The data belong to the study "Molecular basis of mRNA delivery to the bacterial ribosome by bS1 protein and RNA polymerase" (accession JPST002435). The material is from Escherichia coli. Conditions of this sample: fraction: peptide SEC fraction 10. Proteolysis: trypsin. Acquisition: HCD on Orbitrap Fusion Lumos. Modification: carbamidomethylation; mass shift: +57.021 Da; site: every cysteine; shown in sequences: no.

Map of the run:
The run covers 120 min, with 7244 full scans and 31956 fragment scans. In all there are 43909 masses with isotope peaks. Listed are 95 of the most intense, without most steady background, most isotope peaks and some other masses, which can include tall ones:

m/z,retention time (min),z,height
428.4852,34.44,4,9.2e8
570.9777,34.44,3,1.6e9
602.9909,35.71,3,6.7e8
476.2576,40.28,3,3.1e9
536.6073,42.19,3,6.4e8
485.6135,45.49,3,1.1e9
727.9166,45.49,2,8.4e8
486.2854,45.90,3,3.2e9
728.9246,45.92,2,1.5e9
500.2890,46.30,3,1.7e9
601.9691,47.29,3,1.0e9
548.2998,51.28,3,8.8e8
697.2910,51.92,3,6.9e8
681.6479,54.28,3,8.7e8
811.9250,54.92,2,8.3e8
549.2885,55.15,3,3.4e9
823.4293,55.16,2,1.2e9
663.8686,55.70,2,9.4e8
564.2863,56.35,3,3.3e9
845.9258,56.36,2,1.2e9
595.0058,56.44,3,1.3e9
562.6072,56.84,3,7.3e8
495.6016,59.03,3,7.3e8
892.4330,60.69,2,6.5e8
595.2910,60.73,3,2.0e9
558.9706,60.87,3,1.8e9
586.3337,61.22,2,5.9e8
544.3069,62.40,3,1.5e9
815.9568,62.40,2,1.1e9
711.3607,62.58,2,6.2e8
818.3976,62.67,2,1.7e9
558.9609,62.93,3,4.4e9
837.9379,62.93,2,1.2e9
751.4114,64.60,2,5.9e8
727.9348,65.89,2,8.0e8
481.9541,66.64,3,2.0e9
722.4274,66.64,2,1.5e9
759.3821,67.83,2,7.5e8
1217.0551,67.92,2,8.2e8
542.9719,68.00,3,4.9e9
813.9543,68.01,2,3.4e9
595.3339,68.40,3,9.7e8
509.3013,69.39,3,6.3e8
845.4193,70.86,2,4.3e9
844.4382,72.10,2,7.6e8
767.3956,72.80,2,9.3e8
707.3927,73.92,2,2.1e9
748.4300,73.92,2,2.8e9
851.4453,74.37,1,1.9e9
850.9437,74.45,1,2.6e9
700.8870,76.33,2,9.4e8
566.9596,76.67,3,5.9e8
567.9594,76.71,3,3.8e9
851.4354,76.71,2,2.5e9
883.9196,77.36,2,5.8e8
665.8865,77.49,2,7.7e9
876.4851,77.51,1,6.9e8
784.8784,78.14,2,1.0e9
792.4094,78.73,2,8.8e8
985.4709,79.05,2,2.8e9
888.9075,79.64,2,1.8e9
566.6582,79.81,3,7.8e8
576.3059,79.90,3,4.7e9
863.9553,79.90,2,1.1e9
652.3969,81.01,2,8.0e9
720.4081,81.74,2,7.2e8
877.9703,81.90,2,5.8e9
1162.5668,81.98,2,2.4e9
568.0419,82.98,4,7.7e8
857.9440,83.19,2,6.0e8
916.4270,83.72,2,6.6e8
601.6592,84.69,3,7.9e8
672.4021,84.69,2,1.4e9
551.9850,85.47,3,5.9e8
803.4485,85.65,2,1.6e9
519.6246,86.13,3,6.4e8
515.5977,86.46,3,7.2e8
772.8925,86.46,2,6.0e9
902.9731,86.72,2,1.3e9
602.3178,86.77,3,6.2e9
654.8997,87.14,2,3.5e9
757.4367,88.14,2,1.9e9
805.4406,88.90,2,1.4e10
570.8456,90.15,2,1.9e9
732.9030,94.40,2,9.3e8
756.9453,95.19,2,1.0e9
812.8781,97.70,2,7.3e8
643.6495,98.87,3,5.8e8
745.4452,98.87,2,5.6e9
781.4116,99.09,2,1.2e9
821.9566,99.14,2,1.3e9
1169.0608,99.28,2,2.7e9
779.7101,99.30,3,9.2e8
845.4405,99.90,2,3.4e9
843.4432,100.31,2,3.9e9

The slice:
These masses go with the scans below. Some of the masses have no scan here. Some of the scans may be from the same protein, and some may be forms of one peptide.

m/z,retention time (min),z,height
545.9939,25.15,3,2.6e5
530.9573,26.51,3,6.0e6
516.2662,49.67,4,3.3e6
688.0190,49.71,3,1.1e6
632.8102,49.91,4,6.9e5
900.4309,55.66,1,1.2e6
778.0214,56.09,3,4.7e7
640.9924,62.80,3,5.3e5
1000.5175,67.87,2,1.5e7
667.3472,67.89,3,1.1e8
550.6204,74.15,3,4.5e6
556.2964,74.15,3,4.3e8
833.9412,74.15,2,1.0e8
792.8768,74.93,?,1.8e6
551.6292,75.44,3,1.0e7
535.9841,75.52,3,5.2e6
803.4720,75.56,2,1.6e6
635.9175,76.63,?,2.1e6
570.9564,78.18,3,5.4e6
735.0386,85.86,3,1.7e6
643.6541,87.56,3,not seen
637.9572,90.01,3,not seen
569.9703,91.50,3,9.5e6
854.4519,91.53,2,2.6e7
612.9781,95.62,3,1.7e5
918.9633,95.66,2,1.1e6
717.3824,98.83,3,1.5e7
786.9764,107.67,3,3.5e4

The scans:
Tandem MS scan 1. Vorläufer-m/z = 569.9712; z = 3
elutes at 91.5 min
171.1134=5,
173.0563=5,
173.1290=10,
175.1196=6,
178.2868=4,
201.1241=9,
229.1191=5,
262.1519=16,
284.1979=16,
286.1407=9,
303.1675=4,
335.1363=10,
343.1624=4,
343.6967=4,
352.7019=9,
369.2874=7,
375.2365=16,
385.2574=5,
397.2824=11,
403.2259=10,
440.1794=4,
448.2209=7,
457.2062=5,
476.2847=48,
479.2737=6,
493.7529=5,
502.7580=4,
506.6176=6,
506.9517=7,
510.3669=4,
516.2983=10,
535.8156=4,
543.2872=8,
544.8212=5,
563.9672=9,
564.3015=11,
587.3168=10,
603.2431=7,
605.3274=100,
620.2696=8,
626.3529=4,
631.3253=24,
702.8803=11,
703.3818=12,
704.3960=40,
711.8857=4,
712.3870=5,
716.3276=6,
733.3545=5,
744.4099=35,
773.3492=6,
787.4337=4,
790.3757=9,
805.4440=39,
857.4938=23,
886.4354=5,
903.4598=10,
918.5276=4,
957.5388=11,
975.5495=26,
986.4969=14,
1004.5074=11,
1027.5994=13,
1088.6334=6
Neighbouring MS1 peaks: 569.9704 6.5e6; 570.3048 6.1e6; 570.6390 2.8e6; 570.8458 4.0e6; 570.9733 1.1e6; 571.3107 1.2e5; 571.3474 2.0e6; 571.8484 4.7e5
Putative peptide: GDIGNYLGLTVETISR - confident, 99%
From: Fumarate and nitrate reduction regulatory protein (fnr, P0A9E7)
Interpreted peaks: internal-IG at 171.1134; b2 at 173.0563; internal-TV-28 at 173.1290; y1 at 175.1196; internal-TV at 201.1241; internal-DI at 229.1191; y2 at 262.1519; internal-LGL at 284.1979; b3 at 286.1407; y5^2+ at 303.1675; internal-GNY at 335.1363; b4 at 343.1624; y6-18^2+ at 343.6967; y6^2+ at 352.7019; y3 at 375.2365; y7^2+ at 403.2259; b5-17 at 440.1794; internal-IGNY at 448.2209; b5 at 457.2062; y4 at 476.2847; y9-18^2+ at 479.2737; y10-18^2+ at 535.8156; y10^2+ at 544.8212; precursor-18^3+ at 563.9672; precursor-18^3+ M+1 at 564.3015; y5-18 at 587.3168; b6-17 at 603.2431; y5 at 605.3274; b6 at 620.2696; y11^2+ at 626.3529; y13-18^2+ at 702.8803; y13-18^2+ M+1 at 703.3818; y6 at 704.3960; y13^2+ at 711.8857; y13^2+ M+1 at 712.3870; b7-17 at 716.3276; b7 at 733.3545; b8-17 at 773.3492; y7-18 at 787.4337; b8 at 790.3757; y7 at 805.4440; b9-17 at 886.4354; b9 at 903.4598; y8 at 918.5276; y9-18 at 957.5388; y9 at 975.5495; b10-18 at 986.4969; b10 at 1004.5074; y10 at 1088.6334

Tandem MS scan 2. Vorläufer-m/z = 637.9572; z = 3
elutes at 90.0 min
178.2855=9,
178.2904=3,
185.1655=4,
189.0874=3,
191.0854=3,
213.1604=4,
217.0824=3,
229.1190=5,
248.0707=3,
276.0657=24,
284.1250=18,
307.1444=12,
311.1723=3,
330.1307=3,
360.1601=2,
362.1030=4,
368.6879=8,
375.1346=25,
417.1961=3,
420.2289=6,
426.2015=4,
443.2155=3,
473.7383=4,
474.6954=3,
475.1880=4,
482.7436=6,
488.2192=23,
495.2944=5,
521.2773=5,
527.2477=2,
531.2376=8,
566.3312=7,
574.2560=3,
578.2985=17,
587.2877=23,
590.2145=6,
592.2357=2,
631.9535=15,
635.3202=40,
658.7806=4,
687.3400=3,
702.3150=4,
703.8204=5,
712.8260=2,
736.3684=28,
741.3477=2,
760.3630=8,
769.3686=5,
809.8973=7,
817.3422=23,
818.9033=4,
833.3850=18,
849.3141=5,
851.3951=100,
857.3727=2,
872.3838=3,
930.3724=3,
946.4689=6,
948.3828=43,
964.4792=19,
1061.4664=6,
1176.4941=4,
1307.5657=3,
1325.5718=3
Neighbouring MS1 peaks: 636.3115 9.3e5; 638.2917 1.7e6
Putative peptide: DCVLVDDMIDTGGTLCK - confident, 99%
From: Ribose-phosphate pyrophosphokinase (prs, P0A719)
Interpreted peaks: internal-VL-28 at 185.1655; internal-DT-28 at 189.0874; internal-VL at 213.1604; internal-DT at 217.0824; internal-ID at 229.1190; a2 at 248.0707; b2 at 276.0657; y2 at 307.1444; internal-VDD at 330.1307; internal-DMI at 360.1601; internal-DDM at 362.1030; y7^2+ at 368.6879; b3 at 375.1346; y8-18^2+ at 417.1961; y3 at 420.2289; y8^2+ at 426.2015; internal-LVDD at 443.2155; y9-18^2+ at 473.7383; internal-DDMI at 475.1880; y9^2+ at 482.7436; b4 at 488.2192; y4 at 521.2773; y5 at 578.2985; b5 at 587.2877; precursor-18^3+ at 631.9535; y6 at 635.3202; b6 at 702.3150; y13-18^2+ at 703.8204; y13^2+ at 712.8260; y7 at 736.3684; y14-18^2+ at 760.3630; y14^2+ at 769.3686; y15-18^2+ at 809.8973; b7 at 817.3422; y15^2+ at 818.9033; y8-18 at 833.3850; y8 at 851.3951; b8-18 at 930.3724; y9-18 at 946.4689; b8 at 948.3828; y9 at 964.4792; b9 at 1061.4664; b10 at 1176.4941; y12-18 at 1307.5657; y12 at 1325.5718

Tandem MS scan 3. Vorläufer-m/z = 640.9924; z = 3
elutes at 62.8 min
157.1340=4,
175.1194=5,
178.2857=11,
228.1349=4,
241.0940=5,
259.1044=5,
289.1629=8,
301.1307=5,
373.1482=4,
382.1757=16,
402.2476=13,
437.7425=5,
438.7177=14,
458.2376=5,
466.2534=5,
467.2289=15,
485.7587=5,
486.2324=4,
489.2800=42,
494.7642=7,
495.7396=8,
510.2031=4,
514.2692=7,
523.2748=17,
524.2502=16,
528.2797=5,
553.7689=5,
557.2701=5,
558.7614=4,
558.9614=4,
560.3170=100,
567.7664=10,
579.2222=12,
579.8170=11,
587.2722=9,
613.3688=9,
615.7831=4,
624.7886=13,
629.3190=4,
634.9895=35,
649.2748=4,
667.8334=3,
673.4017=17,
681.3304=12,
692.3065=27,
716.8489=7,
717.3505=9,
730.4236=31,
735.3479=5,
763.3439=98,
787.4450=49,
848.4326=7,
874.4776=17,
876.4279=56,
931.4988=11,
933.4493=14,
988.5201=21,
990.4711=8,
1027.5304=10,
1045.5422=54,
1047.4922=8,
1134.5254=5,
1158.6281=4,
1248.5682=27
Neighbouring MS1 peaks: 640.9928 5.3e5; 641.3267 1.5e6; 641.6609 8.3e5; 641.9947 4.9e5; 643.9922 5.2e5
Putative peptide: HYDYIAIGGGSGGIASINR - confident, 99%
From: Glutathione reductase (gor, P06715)
Interpreted peaks: y1 at 175.1194; internal-IN at 228.1349; internal-GGGS at 259.1044; y2 at 289.1629; b2 at 301.1307; b6^2+ at 382.1757; y3 at 402.2476; y9^2+ at 437.7425; b7^2+ at 438.7177; y10^2+ at 466.2534; b8^2+ at 467.2289; y11-18^2+ at 485.7587; y4 at 489.2800; y11^2+ at 494.7642; b9^2+ at 495.7396; y12-18^2+ at 514.2692; y12^2+ at 523.2748; b10^2+ at 524.2502; b11-18^2+ at 558.7614; y5 at 560.3170; b11^2+ at 567.7664; b4 at 579.2222; y13^2+ at 579.8170; b12-18^2+ at 587.2722; b13-18^2+ at 615.7831; b13^2+ at 624.7886; precursor-18^3+ at 634.9895; y6 at 673.4017; b14^2+ at 681.3304; b5 at 692.3065; b15^2+ at 716.8489; b15^2+ M+1 at 717.3505; y7 at 730.4236; a6 at 735.3479; b6 at 763.3439; y8 at 787.4450; a7 at 848.4326; y9 at 874.4776; b7 at 876.4279; y10 at 931.4988; b8 at 933.4493; y11 at 988.5201; b9 at 990.4711; y12-18 at 1027.5304; y12 at 1045.5422; b10 at 1047.4922; b11 at 1134.5254; y13 at 1158.6281; b13 at 1248.5682

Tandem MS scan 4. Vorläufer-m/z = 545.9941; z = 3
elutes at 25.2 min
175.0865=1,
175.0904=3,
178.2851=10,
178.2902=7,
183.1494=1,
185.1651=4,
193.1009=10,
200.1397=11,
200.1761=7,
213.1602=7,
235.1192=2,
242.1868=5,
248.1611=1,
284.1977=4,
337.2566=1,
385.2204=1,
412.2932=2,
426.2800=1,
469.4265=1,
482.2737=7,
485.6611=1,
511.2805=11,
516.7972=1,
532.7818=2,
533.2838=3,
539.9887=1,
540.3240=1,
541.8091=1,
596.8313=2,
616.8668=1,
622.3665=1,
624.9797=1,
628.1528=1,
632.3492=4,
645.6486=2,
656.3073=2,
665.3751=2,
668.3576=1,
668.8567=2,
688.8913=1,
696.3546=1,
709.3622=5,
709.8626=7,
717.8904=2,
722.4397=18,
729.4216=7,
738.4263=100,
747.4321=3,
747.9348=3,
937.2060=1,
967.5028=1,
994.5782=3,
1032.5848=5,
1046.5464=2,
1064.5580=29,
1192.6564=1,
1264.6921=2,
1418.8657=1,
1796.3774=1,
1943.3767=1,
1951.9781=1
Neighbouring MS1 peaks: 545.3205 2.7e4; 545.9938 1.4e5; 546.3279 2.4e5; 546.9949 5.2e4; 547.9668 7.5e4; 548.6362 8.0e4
Putative peptide: unassigned

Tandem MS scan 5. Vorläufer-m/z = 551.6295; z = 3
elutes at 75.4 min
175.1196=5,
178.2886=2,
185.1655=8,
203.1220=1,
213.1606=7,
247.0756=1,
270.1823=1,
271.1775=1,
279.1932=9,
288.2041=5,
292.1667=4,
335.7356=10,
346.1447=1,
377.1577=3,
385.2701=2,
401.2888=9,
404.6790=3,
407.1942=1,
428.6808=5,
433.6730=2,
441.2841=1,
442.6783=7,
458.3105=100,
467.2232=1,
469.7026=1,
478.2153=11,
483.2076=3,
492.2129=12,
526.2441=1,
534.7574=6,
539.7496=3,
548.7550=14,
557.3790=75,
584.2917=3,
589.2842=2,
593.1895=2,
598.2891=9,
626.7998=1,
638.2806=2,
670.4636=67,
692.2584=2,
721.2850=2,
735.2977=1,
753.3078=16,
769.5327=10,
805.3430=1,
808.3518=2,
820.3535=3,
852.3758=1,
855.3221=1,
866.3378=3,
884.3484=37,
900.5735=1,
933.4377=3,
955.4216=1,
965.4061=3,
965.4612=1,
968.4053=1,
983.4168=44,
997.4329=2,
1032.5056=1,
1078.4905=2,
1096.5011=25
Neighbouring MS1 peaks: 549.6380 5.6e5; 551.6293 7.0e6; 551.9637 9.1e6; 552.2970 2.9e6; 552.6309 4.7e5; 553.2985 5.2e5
Putative peptide: YKDSGSDMVLVGLLR - confident, 99%
From: Hypoxanthine phosphoribosyltransferase (hpt, P0A9M2)
Interpreted peaks: y1 at 175.1196; internal-VL-28 at 185.1655; internal-VL at 213.1606; internal-DM at 247.0756; internal-LVG at 270.1823; y2-17 at 271.1775; y5^2+ at 279.1932; y2 at 288.2041; b2 at 292.1667; y6^2+ at 335.7356; internal-DMV at 346.1447; b7^2+ at 377.1577; y7^2+ at 385.2701; y3 at 401.2888; b3 at 407.1942; b8-18^2+ at 433.6730; y4-17 at 441.2841; b8^2+ at 442.6783; y4 at 458.3105; b9-18^2+ at 483.2076; b9^2+ at 492.2129; b10-18^2+ at 539.7496; b10^2+ at 548.7550; y5 at 557.3790; b11-18^2+ at 589.2842; b11^2+ at 598.2891; b12^2+ at 626.7998; b6 at 638.2806; y6 at 670.4636; b7-18 at 735.2977; b7 at 753.3078; y7 at 769.5327; b8-18 at 866.3378; b8 at 884.3484; y8 at 900.5735; a9 at 955.4216; b9-18 at 965.4061; b9 at 983.4168; b10-18 at 1078.4905; b10 at 1096.5011

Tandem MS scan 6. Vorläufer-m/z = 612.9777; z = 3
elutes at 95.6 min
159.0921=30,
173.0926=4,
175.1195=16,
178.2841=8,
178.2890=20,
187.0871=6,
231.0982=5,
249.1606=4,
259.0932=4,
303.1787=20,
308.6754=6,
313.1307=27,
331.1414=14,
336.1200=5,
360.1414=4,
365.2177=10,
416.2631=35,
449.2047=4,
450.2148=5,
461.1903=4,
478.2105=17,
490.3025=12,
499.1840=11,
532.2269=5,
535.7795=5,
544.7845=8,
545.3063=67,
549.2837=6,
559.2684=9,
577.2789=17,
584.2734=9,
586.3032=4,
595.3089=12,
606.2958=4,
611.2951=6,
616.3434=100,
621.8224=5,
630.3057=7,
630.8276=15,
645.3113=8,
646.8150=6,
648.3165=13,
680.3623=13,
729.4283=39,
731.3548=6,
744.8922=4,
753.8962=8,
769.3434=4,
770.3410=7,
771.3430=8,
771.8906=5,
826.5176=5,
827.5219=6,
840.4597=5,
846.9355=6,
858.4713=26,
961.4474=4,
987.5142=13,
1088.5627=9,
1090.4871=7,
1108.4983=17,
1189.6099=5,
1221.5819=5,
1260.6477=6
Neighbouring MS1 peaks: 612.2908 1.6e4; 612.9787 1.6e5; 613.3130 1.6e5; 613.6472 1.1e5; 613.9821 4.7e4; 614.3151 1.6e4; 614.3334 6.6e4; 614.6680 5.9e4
Putative peptide: GSWFVATTEELAELQR - confident, 99%
From: tRNA pseudouridine synthase D (truD, Q57261)
Interpreted peaks: immonium W at 159.0921; internal-AT at 173.0926; y1 at 175.1195; internal-TE at 231.0982; internal-EE at 259.0932; y2 at 303.1787; y5^2+ at 308.6754; b3-18 at 313.1307; b3 at 331.1414; internal-TEE at 360.1414; y6^2+ at 365.2177; y3 at 416.2631; a4 at 450.2148; internal-TTEE at 461.1903; b4 at 478.2105; y9-18^2+ at 535.7795; y9^2+ at 544.7845; y4 at 545.3063; a5 at 549.2837; b5-18 at 559.2684; b5 at 577.2789; y10-18^2+ at 586.3032; y10^2+ at 595.3089; y5 at 616.3434; y11-18^2+ at 621.8224; b6-18 at 630.3057; y11^2+ at 630.8276; b6 at 648.3165; y12^2+ at 680.3623; y6 at 729.4283; b7-18 at 731.3548; y13-18^2+ at 744.8922; y13^2+ at 753.8962; y7-18 at 840.4597; y14^2+ at 846.9355; y7 at 858.4713; b9-18 at 961.4474; y8 at 987.5142; y9 at 1088.5627; b10-18 at 1090.4871; b10 at 1108.4983; y10 at 1189.6099; b11 at 1221.5819; y11 at 1260.6477

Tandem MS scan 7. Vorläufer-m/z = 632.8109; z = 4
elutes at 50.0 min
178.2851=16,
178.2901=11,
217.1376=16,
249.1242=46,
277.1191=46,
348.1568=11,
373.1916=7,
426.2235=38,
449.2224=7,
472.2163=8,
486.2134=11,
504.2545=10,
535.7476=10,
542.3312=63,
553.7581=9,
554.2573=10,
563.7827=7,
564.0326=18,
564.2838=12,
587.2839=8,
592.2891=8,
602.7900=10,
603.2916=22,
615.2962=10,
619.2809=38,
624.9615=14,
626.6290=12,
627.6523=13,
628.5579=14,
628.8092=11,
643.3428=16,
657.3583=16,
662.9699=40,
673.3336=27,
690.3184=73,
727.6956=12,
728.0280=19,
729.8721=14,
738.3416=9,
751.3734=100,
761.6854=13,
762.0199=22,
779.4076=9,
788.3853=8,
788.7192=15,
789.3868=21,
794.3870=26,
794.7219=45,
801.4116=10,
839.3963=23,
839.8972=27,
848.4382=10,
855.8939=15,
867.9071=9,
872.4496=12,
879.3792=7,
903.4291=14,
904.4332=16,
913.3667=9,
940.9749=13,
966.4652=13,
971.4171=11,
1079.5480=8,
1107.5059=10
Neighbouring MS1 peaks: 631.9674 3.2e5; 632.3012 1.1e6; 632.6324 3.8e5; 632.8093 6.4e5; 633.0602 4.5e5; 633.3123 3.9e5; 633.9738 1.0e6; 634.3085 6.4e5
Putative peptide: FEAYHWHVIHEIDGHDPQAVK - confident, 99%
From: Transketolase 2 (tktB, P33570)
Interpreted peaks: a2 at 249.1242; b2 at 277.1191; b3 at 348.1568; y8^2+ at 426.2235; y12^3+ at 449.2224; b7^2+ at 486.2134; b8^2+ at 535.7476; y5 at 542.3312; y19^4+ at 563.7827; y19^4+ M+1 at 564.0326; y19^4+ M+2 at 564.2838; b9^2+ at 592.2891; y16^3+ at 627.6523; precursor-17^4+ at 628.5579; precursor-17^4+ M+1 at 628.8092; y6 at 657.3583; b16^3+ at 662.9699; y12^2+ at 673.3336; y18^3+ at 727.6956; y18^3+ M+1 at 728.0280; y13^2+ at 729.8721; y19^3+ at 751.3734; b19^3+ at 761.6854; b19^3+ M+1 at 762.0199; y14^2+ at 779.4076; y20^3+ at 794.3870; y20^3+ M+1 at 794.7219; b13^2+ at 839.3963; b13^2+ M+1 at 839.8972; b14^2+ at 867.9071; y16^2+ at 940.9749; y9 at 966.4652; b7 at 971.4171; y10 at 1079.5480
Likely interfering peptide: MIQEQTM(ox)LNVADNSGAR, 3+, precursor 631.97. Ions: b3 at 373.1916; y5 at 504.2545; y6 at 619.2809; y7 at 690.3184; y8 at 789.3868; y9 at 903.4291

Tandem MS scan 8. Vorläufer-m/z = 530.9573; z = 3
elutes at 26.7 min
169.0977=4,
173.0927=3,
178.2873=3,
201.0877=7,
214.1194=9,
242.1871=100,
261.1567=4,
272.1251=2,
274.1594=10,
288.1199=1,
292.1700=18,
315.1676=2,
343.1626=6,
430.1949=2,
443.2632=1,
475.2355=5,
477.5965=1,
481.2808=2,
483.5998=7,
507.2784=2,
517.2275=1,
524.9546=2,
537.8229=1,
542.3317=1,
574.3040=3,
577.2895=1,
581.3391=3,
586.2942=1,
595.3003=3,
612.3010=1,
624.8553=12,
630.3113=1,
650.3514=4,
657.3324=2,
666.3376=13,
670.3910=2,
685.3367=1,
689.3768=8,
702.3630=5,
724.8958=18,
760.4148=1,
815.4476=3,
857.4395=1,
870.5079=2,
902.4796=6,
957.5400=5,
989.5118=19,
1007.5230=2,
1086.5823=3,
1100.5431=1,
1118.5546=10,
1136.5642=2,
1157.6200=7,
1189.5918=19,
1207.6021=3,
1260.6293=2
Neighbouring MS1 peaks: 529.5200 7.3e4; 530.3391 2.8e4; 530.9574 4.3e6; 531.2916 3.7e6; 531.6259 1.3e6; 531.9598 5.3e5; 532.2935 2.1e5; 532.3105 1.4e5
Putative peptide: none found

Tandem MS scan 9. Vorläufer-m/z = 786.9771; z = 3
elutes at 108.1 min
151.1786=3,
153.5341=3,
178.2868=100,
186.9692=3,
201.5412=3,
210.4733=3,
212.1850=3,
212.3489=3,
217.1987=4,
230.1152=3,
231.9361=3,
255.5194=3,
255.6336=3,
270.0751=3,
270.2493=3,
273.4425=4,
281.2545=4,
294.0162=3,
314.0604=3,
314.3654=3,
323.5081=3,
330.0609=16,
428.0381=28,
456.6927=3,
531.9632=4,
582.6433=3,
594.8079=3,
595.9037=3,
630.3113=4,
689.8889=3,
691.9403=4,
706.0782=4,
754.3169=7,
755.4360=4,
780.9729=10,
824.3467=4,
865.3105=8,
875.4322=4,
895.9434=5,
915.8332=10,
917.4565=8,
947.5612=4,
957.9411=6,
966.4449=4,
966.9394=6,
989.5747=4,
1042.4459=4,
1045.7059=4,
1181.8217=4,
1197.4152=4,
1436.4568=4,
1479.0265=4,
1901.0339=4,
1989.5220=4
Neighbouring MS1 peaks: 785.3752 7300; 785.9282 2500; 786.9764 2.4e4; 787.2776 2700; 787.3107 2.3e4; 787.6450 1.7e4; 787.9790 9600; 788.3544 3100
Putative peptide: unidentified

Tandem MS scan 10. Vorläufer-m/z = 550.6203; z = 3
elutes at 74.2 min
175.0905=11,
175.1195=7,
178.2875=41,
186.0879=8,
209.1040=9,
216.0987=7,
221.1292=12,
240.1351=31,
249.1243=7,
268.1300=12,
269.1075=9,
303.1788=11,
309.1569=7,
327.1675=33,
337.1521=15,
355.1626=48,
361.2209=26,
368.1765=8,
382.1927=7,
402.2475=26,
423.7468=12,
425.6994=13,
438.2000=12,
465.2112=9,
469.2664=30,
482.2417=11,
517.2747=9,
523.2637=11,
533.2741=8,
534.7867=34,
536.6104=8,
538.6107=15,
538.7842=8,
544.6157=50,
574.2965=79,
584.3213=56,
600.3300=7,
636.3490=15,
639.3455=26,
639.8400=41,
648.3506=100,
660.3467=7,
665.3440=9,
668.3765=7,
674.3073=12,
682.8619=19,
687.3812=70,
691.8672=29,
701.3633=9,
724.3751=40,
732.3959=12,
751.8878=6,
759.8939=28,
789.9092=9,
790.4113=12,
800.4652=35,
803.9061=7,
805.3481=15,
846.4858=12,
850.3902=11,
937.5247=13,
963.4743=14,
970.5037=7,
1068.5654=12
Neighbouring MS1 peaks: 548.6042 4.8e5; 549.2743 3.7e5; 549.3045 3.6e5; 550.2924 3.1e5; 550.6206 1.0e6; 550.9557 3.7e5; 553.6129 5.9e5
Putative peptide: AN(-nh3)VSQVMHIIGDVAGR - tentative, 60%
From: Ribose-phosphate pyrophosphokinase (prs, P0A719), if the peptide is right
Interpreted peaks: y1 at 175.1195; internal-SQ at 216.0987; a3 at 240.1351; b3 at 268.1300; internal-MH at 269.1075; y3 at 303.1788; a4 at 327.1675; b4-18 at 337.1521; b4 at 355.1626; internal-VMH at 368.1765; internal-MHI at 382.1927; y4 at 402.2475; b8^2+ at 425.6994; b5-18 at 465.2112; y9^2+ at 469.2664; b9^2+ at 482.2417; y5 at 517.2747; y10^2+ at 534.7867; b10^2+ at 538.7842; precursor-18^3+ at 544.6157; y6 at 574.2965; y11^2+ at 584.3213; y12-18^2+ at 639.3455; y12-17^2+ at 639.8400; y12^2+ at 648.3506; b13-18^2+ at 665.3440; y13-18^2+ at 682.8619; y7 at 687.3812; y13^2+ at 691.8672; y14-18^2+ at 732.3959; y15^2+ at 789.9092; y15^2+ M+1 at 790.4113; y8 at 800.4652; b8 at 850.3902; y9 at 937.5247; b9 at 963.4743; y10 at 1068.5654

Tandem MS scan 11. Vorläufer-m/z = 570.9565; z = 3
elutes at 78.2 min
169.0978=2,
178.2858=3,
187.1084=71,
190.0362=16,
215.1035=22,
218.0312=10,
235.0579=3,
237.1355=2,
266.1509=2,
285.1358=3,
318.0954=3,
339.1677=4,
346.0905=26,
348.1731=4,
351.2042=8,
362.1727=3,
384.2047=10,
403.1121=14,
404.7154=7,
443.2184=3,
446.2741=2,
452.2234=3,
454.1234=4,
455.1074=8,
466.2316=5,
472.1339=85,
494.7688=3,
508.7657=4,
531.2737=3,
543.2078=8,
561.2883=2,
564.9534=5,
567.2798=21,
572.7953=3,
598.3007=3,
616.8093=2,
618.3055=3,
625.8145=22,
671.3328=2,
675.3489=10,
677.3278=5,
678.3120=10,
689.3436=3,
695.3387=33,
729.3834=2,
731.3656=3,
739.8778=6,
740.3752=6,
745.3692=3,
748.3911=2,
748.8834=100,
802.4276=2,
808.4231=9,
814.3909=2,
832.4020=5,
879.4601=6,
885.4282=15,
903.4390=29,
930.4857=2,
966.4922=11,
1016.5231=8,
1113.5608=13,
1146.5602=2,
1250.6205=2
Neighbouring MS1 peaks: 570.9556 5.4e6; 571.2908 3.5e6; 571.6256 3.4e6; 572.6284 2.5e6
Putative peptide: DVFVHFSAIQTN(deam)GFK - confident, 99%
From: Cold shock-like protein CspE (cspE, P0A974)
Interpreted peaks: a2 at 187.1084; b2 at 215.1035; internal-VH at 237.1355; internal-HF at 285.1358; y6-18^2+ at 339.1677; y6^2+ at 348.1731; y3 at 351.2042; b3 at 362.1727; internal-FVH at 384.2047; y7^2+ at 404.7154; b8-18^2+ at 443.2184; b8^2+ at 452.2234; y4 at 466.2316; b9^2+ at 508.7657; internal-FVHF at 531.2737; precursor-18^3+ at 564.9534; y5 at 567.2798; b10^2+ at 572.7953; b5 at 598.3007; y11-18^2+ at 616.8093; y11^2+ at 625.8145; y12^2+ at 675.3489; y6-18 at 677.3278; y6-17 at 678.3120; y6 at 695.3387; y13-18^2+ at 739.8778; y13-17^2+ at 740.3752; b6 at 745.3692; y13^2+ at 748.8834; y7 at 808.4231; b7-18 at 814.3909; b7 at 832.4020; y8 at 879.4601; b8-18 at 885.4282; b8 at 903.4390; y9 at 966.4922; b9 at 1016.5231; y10 at 1113.5608; y11 at 1250.6205

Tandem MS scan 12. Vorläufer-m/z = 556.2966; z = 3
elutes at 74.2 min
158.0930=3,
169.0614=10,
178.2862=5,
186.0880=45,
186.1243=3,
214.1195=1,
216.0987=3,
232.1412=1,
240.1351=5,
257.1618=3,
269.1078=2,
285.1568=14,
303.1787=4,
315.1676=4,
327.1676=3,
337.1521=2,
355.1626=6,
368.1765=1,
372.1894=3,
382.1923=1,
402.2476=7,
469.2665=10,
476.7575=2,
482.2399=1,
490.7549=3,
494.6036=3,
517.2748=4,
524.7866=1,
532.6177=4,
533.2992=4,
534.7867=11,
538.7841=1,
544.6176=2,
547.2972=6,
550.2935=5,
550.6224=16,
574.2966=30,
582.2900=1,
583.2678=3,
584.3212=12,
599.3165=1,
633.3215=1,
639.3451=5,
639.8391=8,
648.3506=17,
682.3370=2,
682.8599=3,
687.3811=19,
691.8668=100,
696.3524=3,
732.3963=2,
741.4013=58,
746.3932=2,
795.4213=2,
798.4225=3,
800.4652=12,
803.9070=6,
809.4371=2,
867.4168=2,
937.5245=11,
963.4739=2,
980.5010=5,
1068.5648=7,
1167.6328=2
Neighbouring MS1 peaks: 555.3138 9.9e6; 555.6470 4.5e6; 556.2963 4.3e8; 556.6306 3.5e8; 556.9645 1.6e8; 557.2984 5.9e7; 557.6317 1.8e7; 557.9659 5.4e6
Putative peptide: ANVSQVMHIIGDVAGR - confident, 99%
From: Ribose-phosphate pyrophosphokinase (prs, P0A719)
Interpreted peaks: a2 at 158.0930; b2-17 at 169.0614; b2 at 186.0880; internal-NV-28 at 186.1243; internal-NV at 214.1195; internal-SQ at 216.0987; y2 at 232.1412; a3 at 257.1618; internal-MH at 269.1078; b3 at 285.1568; y3 at 303.1787; internal-VSQ at 315.1676; b4-17 at 355.1626; internal-VMH at 368.1765; b4 at 372.1894; internal-MHI at 382.1923; y4 at 402.2476; y9^2+ at 469.2665; b5-18 at 482.2399; b9^2+ at 490.7549; y14^3+ at 494.6036; y5 at 517.2748; y15^3+ at 532.6177; y10^2+ at 534.7867; b10-17^2+ at 538.7841; b10^2+ at 547.2972; precursor-18^3+ at 550.2935; precursor-17^3+ at 550.6224; y6 at 574.2966; b6-17 at 582.2900; y11^2+ at 584.3212; b6 at 599.3165; b12^2+ at 633.3215; y12-18^2+ at 639.3451; y12-17^2+ at 639.8391; y12^2+ at 648.3506; b13^2+ at 682.8599; y7 at 687.3811; y13^2+ at 691.8668; y14-18^2+ at 732.3963; y14^2+ at 741.4013; y15^2+ at 798.4225; y8 at 800.4652; b8 at 867.4168; y9 at 937.5245; b9-17 at 963.4739; b9 at 980.5010; y10 at 1068.5648; y11 at 1167.6328

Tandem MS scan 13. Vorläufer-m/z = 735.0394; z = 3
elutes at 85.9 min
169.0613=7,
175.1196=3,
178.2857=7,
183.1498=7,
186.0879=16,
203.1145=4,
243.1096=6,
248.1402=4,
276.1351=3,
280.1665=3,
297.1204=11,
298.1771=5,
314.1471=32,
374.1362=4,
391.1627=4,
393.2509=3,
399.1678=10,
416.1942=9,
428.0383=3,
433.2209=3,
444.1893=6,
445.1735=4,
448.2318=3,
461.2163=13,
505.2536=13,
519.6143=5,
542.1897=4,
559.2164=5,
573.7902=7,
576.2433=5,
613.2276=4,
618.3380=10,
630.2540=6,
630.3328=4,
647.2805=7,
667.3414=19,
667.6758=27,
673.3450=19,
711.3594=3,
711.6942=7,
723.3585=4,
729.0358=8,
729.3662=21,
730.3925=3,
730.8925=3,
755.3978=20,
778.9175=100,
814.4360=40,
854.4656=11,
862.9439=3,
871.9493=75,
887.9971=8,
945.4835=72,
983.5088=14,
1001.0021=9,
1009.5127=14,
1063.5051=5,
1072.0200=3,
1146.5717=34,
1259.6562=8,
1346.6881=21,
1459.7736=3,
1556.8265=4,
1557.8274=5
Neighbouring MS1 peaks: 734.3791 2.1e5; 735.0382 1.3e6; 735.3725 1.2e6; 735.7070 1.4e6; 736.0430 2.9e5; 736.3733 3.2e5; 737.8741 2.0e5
Putative peptide: ANQFDAPISIYEVHLGSWR - confident, 99%
From: 1,4-alpha-glucan branching enzyme GlgB (glgB, Q8X6X6)
Interpreted peaks: b2-17 at 169.0613; y1 at 175.1196; b2 at 186.0879; internal-NQ at 243.1096; internal-QF-28 at 248.1402; internal-QF at 276.1351; internal-PIS-18 at 280.1665; b3-17 at 297.1204; internal-PIS at 298.1771; b3 at 314.1471; internal-QFD at 391.1627; a4 at 433.2209; b4-17 at 444.1893; y3 at 448.2318; b4 at 461.2163; y4 at 505.2536; b5-17 at 559.2164; y9^2+ at 573.7902; b5 at 576.2433; y5 at 618.3380; b6-17 at 630.2540; y10^2+ at 630.3328; b6 at 647.2805; y17^3+ at 673.3450; y18^3+ at 711.3594; y18^3+ M+1 at 711.6942; precursor-18^3+ at 729.0358; precursor-17^3+ at 729.3662; y12^2+ at 730.3925; y12^2+ M+1 at 730.8925; y6 at 755.3978; y13^2+ at 778.9175; y14^2+ at 814.4360; y7 at 854.4656; y15-18^2+ at 862.9439; y15^2+ at 871.9493; y16^2+ at 945.4835; y8 at 983.5088; y17-17^2+ at 1001.0021; y17^2+ at 1009.5127; y9 at 1146.5717; y10 at 1259.6562; y11 at 1346.6881; y12 at 1459.7736; y13 at 1556.8265; y13 M+1 at 1557.8274

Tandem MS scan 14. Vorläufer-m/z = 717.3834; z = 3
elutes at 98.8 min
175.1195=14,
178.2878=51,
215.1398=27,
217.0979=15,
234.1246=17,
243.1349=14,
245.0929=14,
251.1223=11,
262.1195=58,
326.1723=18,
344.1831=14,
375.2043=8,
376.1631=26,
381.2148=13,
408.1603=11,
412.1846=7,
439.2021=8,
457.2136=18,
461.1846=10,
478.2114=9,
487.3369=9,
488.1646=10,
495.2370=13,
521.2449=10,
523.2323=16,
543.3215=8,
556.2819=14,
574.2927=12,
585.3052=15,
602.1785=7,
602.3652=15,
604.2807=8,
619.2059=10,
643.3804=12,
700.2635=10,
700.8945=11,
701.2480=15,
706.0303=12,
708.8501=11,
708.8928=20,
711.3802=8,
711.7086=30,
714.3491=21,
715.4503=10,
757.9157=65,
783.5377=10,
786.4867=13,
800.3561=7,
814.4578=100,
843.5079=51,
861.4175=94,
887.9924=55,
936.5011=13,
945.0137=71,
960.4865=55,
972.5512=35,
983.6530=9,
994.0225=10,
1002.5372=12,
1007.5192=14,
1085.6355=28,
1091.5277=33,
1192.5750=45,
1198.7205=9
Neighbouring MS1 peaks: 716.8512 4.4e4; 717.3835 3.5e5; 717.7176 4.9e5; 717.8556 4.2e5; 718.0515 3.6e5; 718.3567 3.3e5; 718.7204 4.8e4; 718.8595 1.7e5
Putative peptide: FNNFINDSLLEGAIDALKR - confident, 99%
From: 6,7-dimethyl-8-ribityllumazine synthase (ribH, P61717)
Interpreted peaks: y1 at 175.1195; internal-LE-28 at 215.1398; a2 at 234.1246; internal-LE at 243.1349; b2-17 at 245.0929; b2 at 262.1195; internal-NFI at 375.2043; b3 at 376.1631; y4 at 487.3369; a4 at 495.2370; b4 at 523.2323; y10^2+ at 543.3215; y5 at 602.3652; y12^2+ at 643.3804; y13^2+ at 700.8945; precursor-18^3+ at 711.3802; precursor-17^3+ at 711.7086; y6 at 715.4503; y14^2+ at 757.9157; y7 at 786.4867; y15^2+ at 814.4578; y8 at 843.5079; y16^2+ at 887.9924; y17-17^2+ at 936.5011; y17^2+ at 945.0137; y9 at 972.5512; y10 at 1085.6355; y11 at 1198.7205

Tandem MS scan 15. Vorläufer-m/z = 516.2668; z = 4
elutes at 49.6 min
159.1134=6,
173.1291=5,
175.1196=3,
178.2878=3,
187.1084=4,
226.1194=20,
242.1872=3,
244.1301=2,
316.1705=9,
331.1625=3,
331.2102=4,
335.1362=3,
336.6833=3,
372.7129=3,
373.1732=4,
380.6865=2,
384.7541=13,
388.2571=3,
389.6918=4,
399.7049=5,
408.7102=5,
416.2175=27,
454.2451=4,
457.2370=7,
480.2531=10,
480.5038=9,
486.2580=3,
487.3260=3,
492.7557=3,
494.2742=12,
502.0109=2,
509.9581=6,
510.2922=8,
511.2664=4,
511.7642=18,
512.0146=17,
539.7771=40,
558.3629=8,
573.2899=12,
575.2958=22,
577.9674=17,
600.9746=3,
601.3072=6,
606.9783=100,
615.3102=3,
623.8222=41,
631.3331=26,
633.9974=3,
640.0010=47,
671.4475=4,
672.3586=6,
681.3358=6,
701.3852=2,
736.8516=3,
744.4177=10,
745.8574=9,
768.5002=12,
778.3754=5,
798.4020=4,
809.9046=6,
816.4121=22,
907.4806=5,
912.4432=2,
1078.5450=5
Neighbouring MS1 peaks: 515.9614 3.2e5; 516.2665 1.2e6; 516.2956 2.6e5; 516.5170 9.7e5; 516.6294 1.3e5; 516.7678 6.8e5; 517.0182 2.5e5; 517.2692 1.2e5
Putative peptide: GSVSLKEDPAGNYIHYGVR - confident, 99%
From: Transketolase 2 (tktB, P33570)
Interpreted peaks: internal-SV-28 at 159.1134; y1 at 175.1196; internal-SV at 187.1084; b3-18 at 226.1194; internal-LK at 242.1872; b3 at 244.1301; y5^2+ at 316.1705; b4 at 331.1625; y3 at 331.2102; internal-GNY at 335.1362; y6^2+ at 372.7129; internal-KED at 373.1732; b8-18^2+ at 399.7049; b8^2+ at 408.7102; y11^3+ at 416.2175; y7^2+ at 454.2451; b9^2+ at 457.2370; y17^4+ at 480.2531; y17^4+ M+1 at 480.5038; internal-LKED at 486.2580; b10^2+ at 492.7557; y4 at 494.2742; y18^4+ at 502.0109; y8^2+ at 511.2664; precursor-18^4+ at 511.7642; precursor-17^4+ at 512.0146; y9^2+ at 539.7771; y10^2+ at 575.2958; y15^3+ at 577.9674; y16^3+ at 606.9783; y11-17^2+ at 615.3102; y11^2+ at 623.8222; y5 at 631.3331; y17^3+ at 640.0010; y12^2+ at 681.3358; b7 at 701.3852; y13-18^2+ at 736.8516; y6 at 744.4177; y13^2+ at 745.8574; b8-18 at 798.4020; y14^2+ at 809.9046; b8 at 816.4121; y7 at 907.4806; y9 at 1078.5450

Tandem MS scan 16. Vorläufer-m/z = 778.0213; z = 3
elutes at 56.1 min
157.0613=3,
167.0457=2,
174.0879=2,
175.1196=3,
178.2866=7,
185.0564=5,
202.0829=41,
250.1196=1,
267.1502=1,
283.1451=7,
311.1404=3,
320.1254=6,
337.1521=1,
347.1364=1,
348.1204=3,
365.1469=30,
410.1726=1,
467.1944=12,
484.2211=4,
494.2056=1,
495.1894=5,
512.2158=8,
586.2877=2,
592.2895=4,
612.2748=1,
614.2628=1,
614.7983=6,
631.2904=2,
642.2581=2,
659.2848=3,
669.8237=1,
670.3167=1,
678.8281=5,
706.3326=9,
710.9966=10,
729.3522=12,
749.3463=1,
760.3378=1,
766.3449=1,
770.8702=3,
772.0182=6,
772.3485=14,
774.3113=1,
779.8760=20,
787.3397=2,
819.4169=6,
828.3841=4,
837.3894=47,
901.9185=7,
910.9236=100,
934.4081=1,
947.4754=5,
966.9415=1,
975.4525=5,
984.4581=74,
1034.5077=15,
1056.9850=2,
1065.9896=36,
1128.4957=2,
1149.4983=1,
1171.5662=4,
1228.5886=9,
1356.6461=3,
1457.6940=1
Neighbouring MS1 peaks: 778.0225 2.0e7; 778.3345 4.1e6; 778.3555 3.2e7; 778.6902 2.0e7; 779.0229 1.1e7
Putative peptide: unidentified

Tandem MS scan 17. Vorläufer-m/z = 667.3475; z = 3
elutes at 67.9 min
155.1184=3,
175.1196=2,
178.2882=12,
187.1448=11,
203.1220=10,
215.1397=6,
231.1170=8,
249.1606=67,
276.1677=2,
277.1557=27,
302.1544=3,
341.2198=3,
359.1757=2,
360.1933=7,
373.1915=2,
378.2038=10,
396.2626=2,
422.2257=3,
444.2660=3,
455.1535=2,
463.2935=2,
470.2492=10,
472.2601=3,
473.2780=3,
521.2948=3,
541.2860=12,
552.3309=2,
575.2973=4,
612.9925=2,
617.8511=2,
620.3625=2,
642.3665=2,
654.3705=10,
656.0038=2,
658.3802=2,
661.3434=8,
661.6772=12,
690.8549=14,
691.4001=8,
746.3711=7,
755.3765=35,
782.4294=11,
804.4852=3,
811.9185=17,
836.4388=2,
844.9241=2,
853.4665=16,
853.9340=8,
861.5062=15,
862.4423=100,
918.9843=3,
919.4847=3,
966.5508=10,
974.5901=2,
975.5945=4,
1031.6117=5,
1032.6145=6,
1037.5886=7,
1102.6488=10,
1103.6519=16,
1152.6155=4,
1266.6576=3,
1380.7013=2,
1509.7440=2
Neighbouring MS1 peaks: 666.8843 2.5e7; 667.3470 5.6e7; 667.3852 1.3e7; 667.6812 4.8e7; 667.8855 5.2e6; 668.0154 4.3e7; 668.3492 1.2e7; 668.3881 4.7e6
Putative peptide: YITIENNDALAQLAGHTR - confident, 99%
From: Fumarate and nitrate reduction regulatory protein (fnr, P0A9E7)
Interpreted peaks: y1 at 175.1196; internal-IT-28 at 187.1448; internal-IT at 215.1397; a2 at 249.1606; y2 at 276.1677; b2 at 277.1557; b3-18 at 360.1933; b3 at 378.2038; y4 at 470.2492; b4-18 at 473.2780; y5 at 541.2860; y16^3+ at 575.2973; y17^3+ at 612.9925; y6 at 654.3705; precursor-18^3+ at 661.3434; precursor-17^3+ at 661.6772; y13^2+ at 690.8549; y14-18^2+ at 746.3711; y14^2+ at 755.3765; y7 at 782.4294; y15^2+ at 811.9185; y8-17 at 836.4388; y8 at 853.4665; b16-18^2+ at 853.9340; y16^2+ at 862.4423; y17^2+ at 918.9843; y17^2+ M+1 at 919.4847; y9 at 966.5508; y10 at 1037.5886; y11 at 1152.6155; y12 at 1266.6576; y13 at 1380.7013; y14 at 1509.7440

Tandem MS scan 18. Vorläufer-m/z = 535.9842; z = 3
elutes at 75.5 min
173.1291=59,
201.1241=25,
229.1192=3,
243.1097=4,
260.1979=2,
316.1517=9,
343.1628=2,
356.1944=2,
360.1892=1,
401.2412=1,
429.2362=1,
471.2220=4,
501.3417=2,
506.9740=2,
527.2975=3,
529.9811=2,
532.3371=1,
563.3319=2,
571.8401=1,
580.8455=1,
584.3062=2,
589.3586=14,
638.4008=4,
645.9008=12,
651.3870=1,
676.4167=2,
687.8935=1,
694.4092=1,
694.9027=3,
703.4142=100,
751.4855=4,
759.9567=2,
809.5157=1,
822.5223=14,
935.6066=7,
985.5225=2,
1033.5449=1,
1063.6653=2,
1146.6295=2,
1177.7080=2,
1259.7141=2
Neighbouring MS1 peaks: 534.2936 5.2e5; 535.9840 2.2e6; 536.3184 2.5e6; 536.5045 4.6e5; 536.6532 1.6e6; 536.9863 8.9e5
Putative peptide: SLDINQIALHQLIK - confident, 99%
From: Nucleoid-associated protein YejK (yejK, Q8XE68)
Interpreted peaks: a2 at 173.1291; b2 at 201.1241; internal-LD at 229.1192; internal-NQ at 243.1097; y2 at 260.1979; b3 at 316.1517; internal-DIN at 343.1628; internal-INQ at 356.1944; a4 at 401.2412; b4 at 429.2362; internal-DINQ at 471.2220; y4 at 501.3417; y13^3+ at 506.9740; precursor-18^3+ at 529.9811; y9^2+ at 532.3371; y10-17^2+ at 580.8455; y10^2+ at 589.3586; y5 at 638.4008; y11^2+ at 645.9008; y12-18^2+ at 694.4092; y12-17^2+ at 694.9027; y12^2+ at 703.4142; y6 at 751.4855; y13^2+ at 759.9567; y7 at 822.5223; y8 at 935.6066; y9 at 1063.6653; y10 at 1177.7080

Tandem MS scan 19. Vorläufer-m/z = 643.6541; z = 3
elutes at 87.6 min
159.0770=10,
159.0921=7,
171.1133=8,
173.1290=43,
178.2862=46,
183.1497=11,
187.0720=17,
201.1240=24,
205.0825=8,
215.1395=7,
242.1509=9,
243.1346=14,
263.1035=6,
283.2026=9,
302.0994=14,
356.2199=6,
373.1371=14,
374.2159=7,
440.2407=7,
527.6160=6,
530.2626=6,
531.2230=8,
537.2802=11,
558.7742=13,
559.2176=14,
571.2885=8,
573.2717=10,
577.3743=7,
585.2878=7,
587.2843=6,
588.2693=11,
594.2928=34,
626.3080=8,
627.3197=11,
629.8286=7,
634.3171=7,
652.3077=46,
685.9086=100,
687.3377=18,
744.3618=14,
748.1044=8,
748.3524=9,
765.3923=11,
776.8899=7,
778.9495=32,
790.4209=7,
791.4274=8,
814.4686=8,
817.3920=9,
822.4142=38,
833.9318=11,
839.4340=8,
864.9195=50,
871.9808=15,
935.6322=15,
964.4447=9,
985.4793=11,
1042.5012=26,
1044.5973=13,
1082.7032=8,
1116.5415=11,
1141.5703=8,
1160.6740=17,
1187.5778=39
Putative peptide: SIPDEFVVGYGIDYAQR - confident, 99%
From: Hypoxanthine phosphoribosyltransferase (hpt, P0A9M2)
Interpreted peaks: a2 at 173.1290; b2 at 201.1240; y3 at 374.2159; y4 at 537.2802; y10^2+ at 571.2885; internal-PDEFV at 588.2693; y5 at 652.3077; internal-PDEFVV at 687.3377; y6 at 765.3923; y7 at 822.4142; y15^2+ at 864.9195; y8 at 985.4793; y9 at 1042.5012; y10 at 1141.5703

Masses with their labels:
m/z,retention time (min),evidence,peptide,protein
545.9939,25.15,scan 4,not assigned,-
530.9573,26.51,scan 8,not assigned,-
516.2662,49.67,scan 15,GSVSLKEDPAGNYIHYGVR,tktB
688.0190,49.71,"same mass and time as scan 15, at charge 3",GSVSLKEDPAGNYIHYGVR,tktB
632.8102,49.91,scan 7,FEAYHWHVIHEIDGHDPQAVK,tktB
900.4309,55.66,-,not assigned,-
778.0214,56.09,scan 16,not assigned,-
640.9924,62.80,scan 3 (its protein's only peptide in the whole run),HYDYIAIGGGSGGIASINR,gor (rests on one peptide)
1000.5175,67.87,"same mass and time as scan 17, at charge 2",YITIENNDALAQLAGHTR,fnr
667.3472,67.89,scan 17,YITIENNDALAQLAGHTR,fnr
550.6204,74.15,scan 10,AN(-nh3)VSQVMHIIGDVAGR (uncertain),"prs, if the peptide is right"
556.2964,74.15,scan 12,ANVSQVMHIIGDVAGR,prs
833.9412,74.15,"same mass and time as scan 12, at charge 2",ANVSQVMHIIGDVAGR,prs
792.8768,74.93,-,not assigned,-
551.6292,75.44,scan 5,YKDSGSDMVLVGLLR,hpt
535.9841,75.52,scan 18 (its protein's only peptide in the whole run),SLDINQIALHQLIK,yejK (rests on one peptide)
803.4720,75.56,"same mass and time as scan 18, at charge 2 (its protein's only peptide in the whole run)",SLDINQIALHQLIK,yejK (rests on one peptide)
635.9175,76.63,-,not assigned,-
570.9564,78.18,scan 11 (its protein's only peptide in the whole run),DVFVHFSAIQTN(deam)GFK,cspE (rests on one peptide)
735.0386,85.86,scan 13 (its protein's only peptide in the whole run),ANQFDAPISIYEVHLGSWR,glgB (rests on one peptide)
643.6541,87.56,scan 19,SIPDEFVVGYGIDYAQR,hpt
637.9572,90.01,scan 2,DCVLVDDMIDTGGTLCK,prs
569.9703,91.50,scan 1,GDIGNYLGLTVETISR,fnr
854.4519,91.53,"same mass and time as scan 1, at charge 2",GDIGNYLGLTVETISR,fnr
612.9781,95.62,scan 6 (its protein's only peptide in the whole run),GSWFVATTEELAELQR,truD (rests on one peptide)
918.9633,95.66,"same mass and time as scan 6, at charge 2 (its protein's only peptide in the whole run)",GSWFVATTEELAELQR,truD (rests on one peptide)
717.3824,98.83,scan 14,FNNFINDSLLEGAIDALKR,ribH
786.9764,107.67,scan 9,not assigned,-

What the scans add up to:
- Scans 1 and 17: 2 peptides of Fumarate and nitrate reduction regulatory protein (fnr, P0A9E7). These scans cover residues 198-213 and 230-247 of its 250 residues.
- Scans 2 and 12: 2 peptides of Ribose-phosphate pyrophosphokinase (prs, P0A719). These scans cover residues 199-231 of its 315 residues. Scan 10 may belong here too.
- Scans 5 and 19: 2 peptides of Hypoxanthine phosphoribosyltransferase (hpt, P0A9M2). These scans cover residues 29-43 and 147-163 of its 178 residues.
- Scans 7 and 15: 2 peptides of Transketolase 2 (tktB, P33570). These scans cover residues 204-224 and 391-409 of its 667 residues.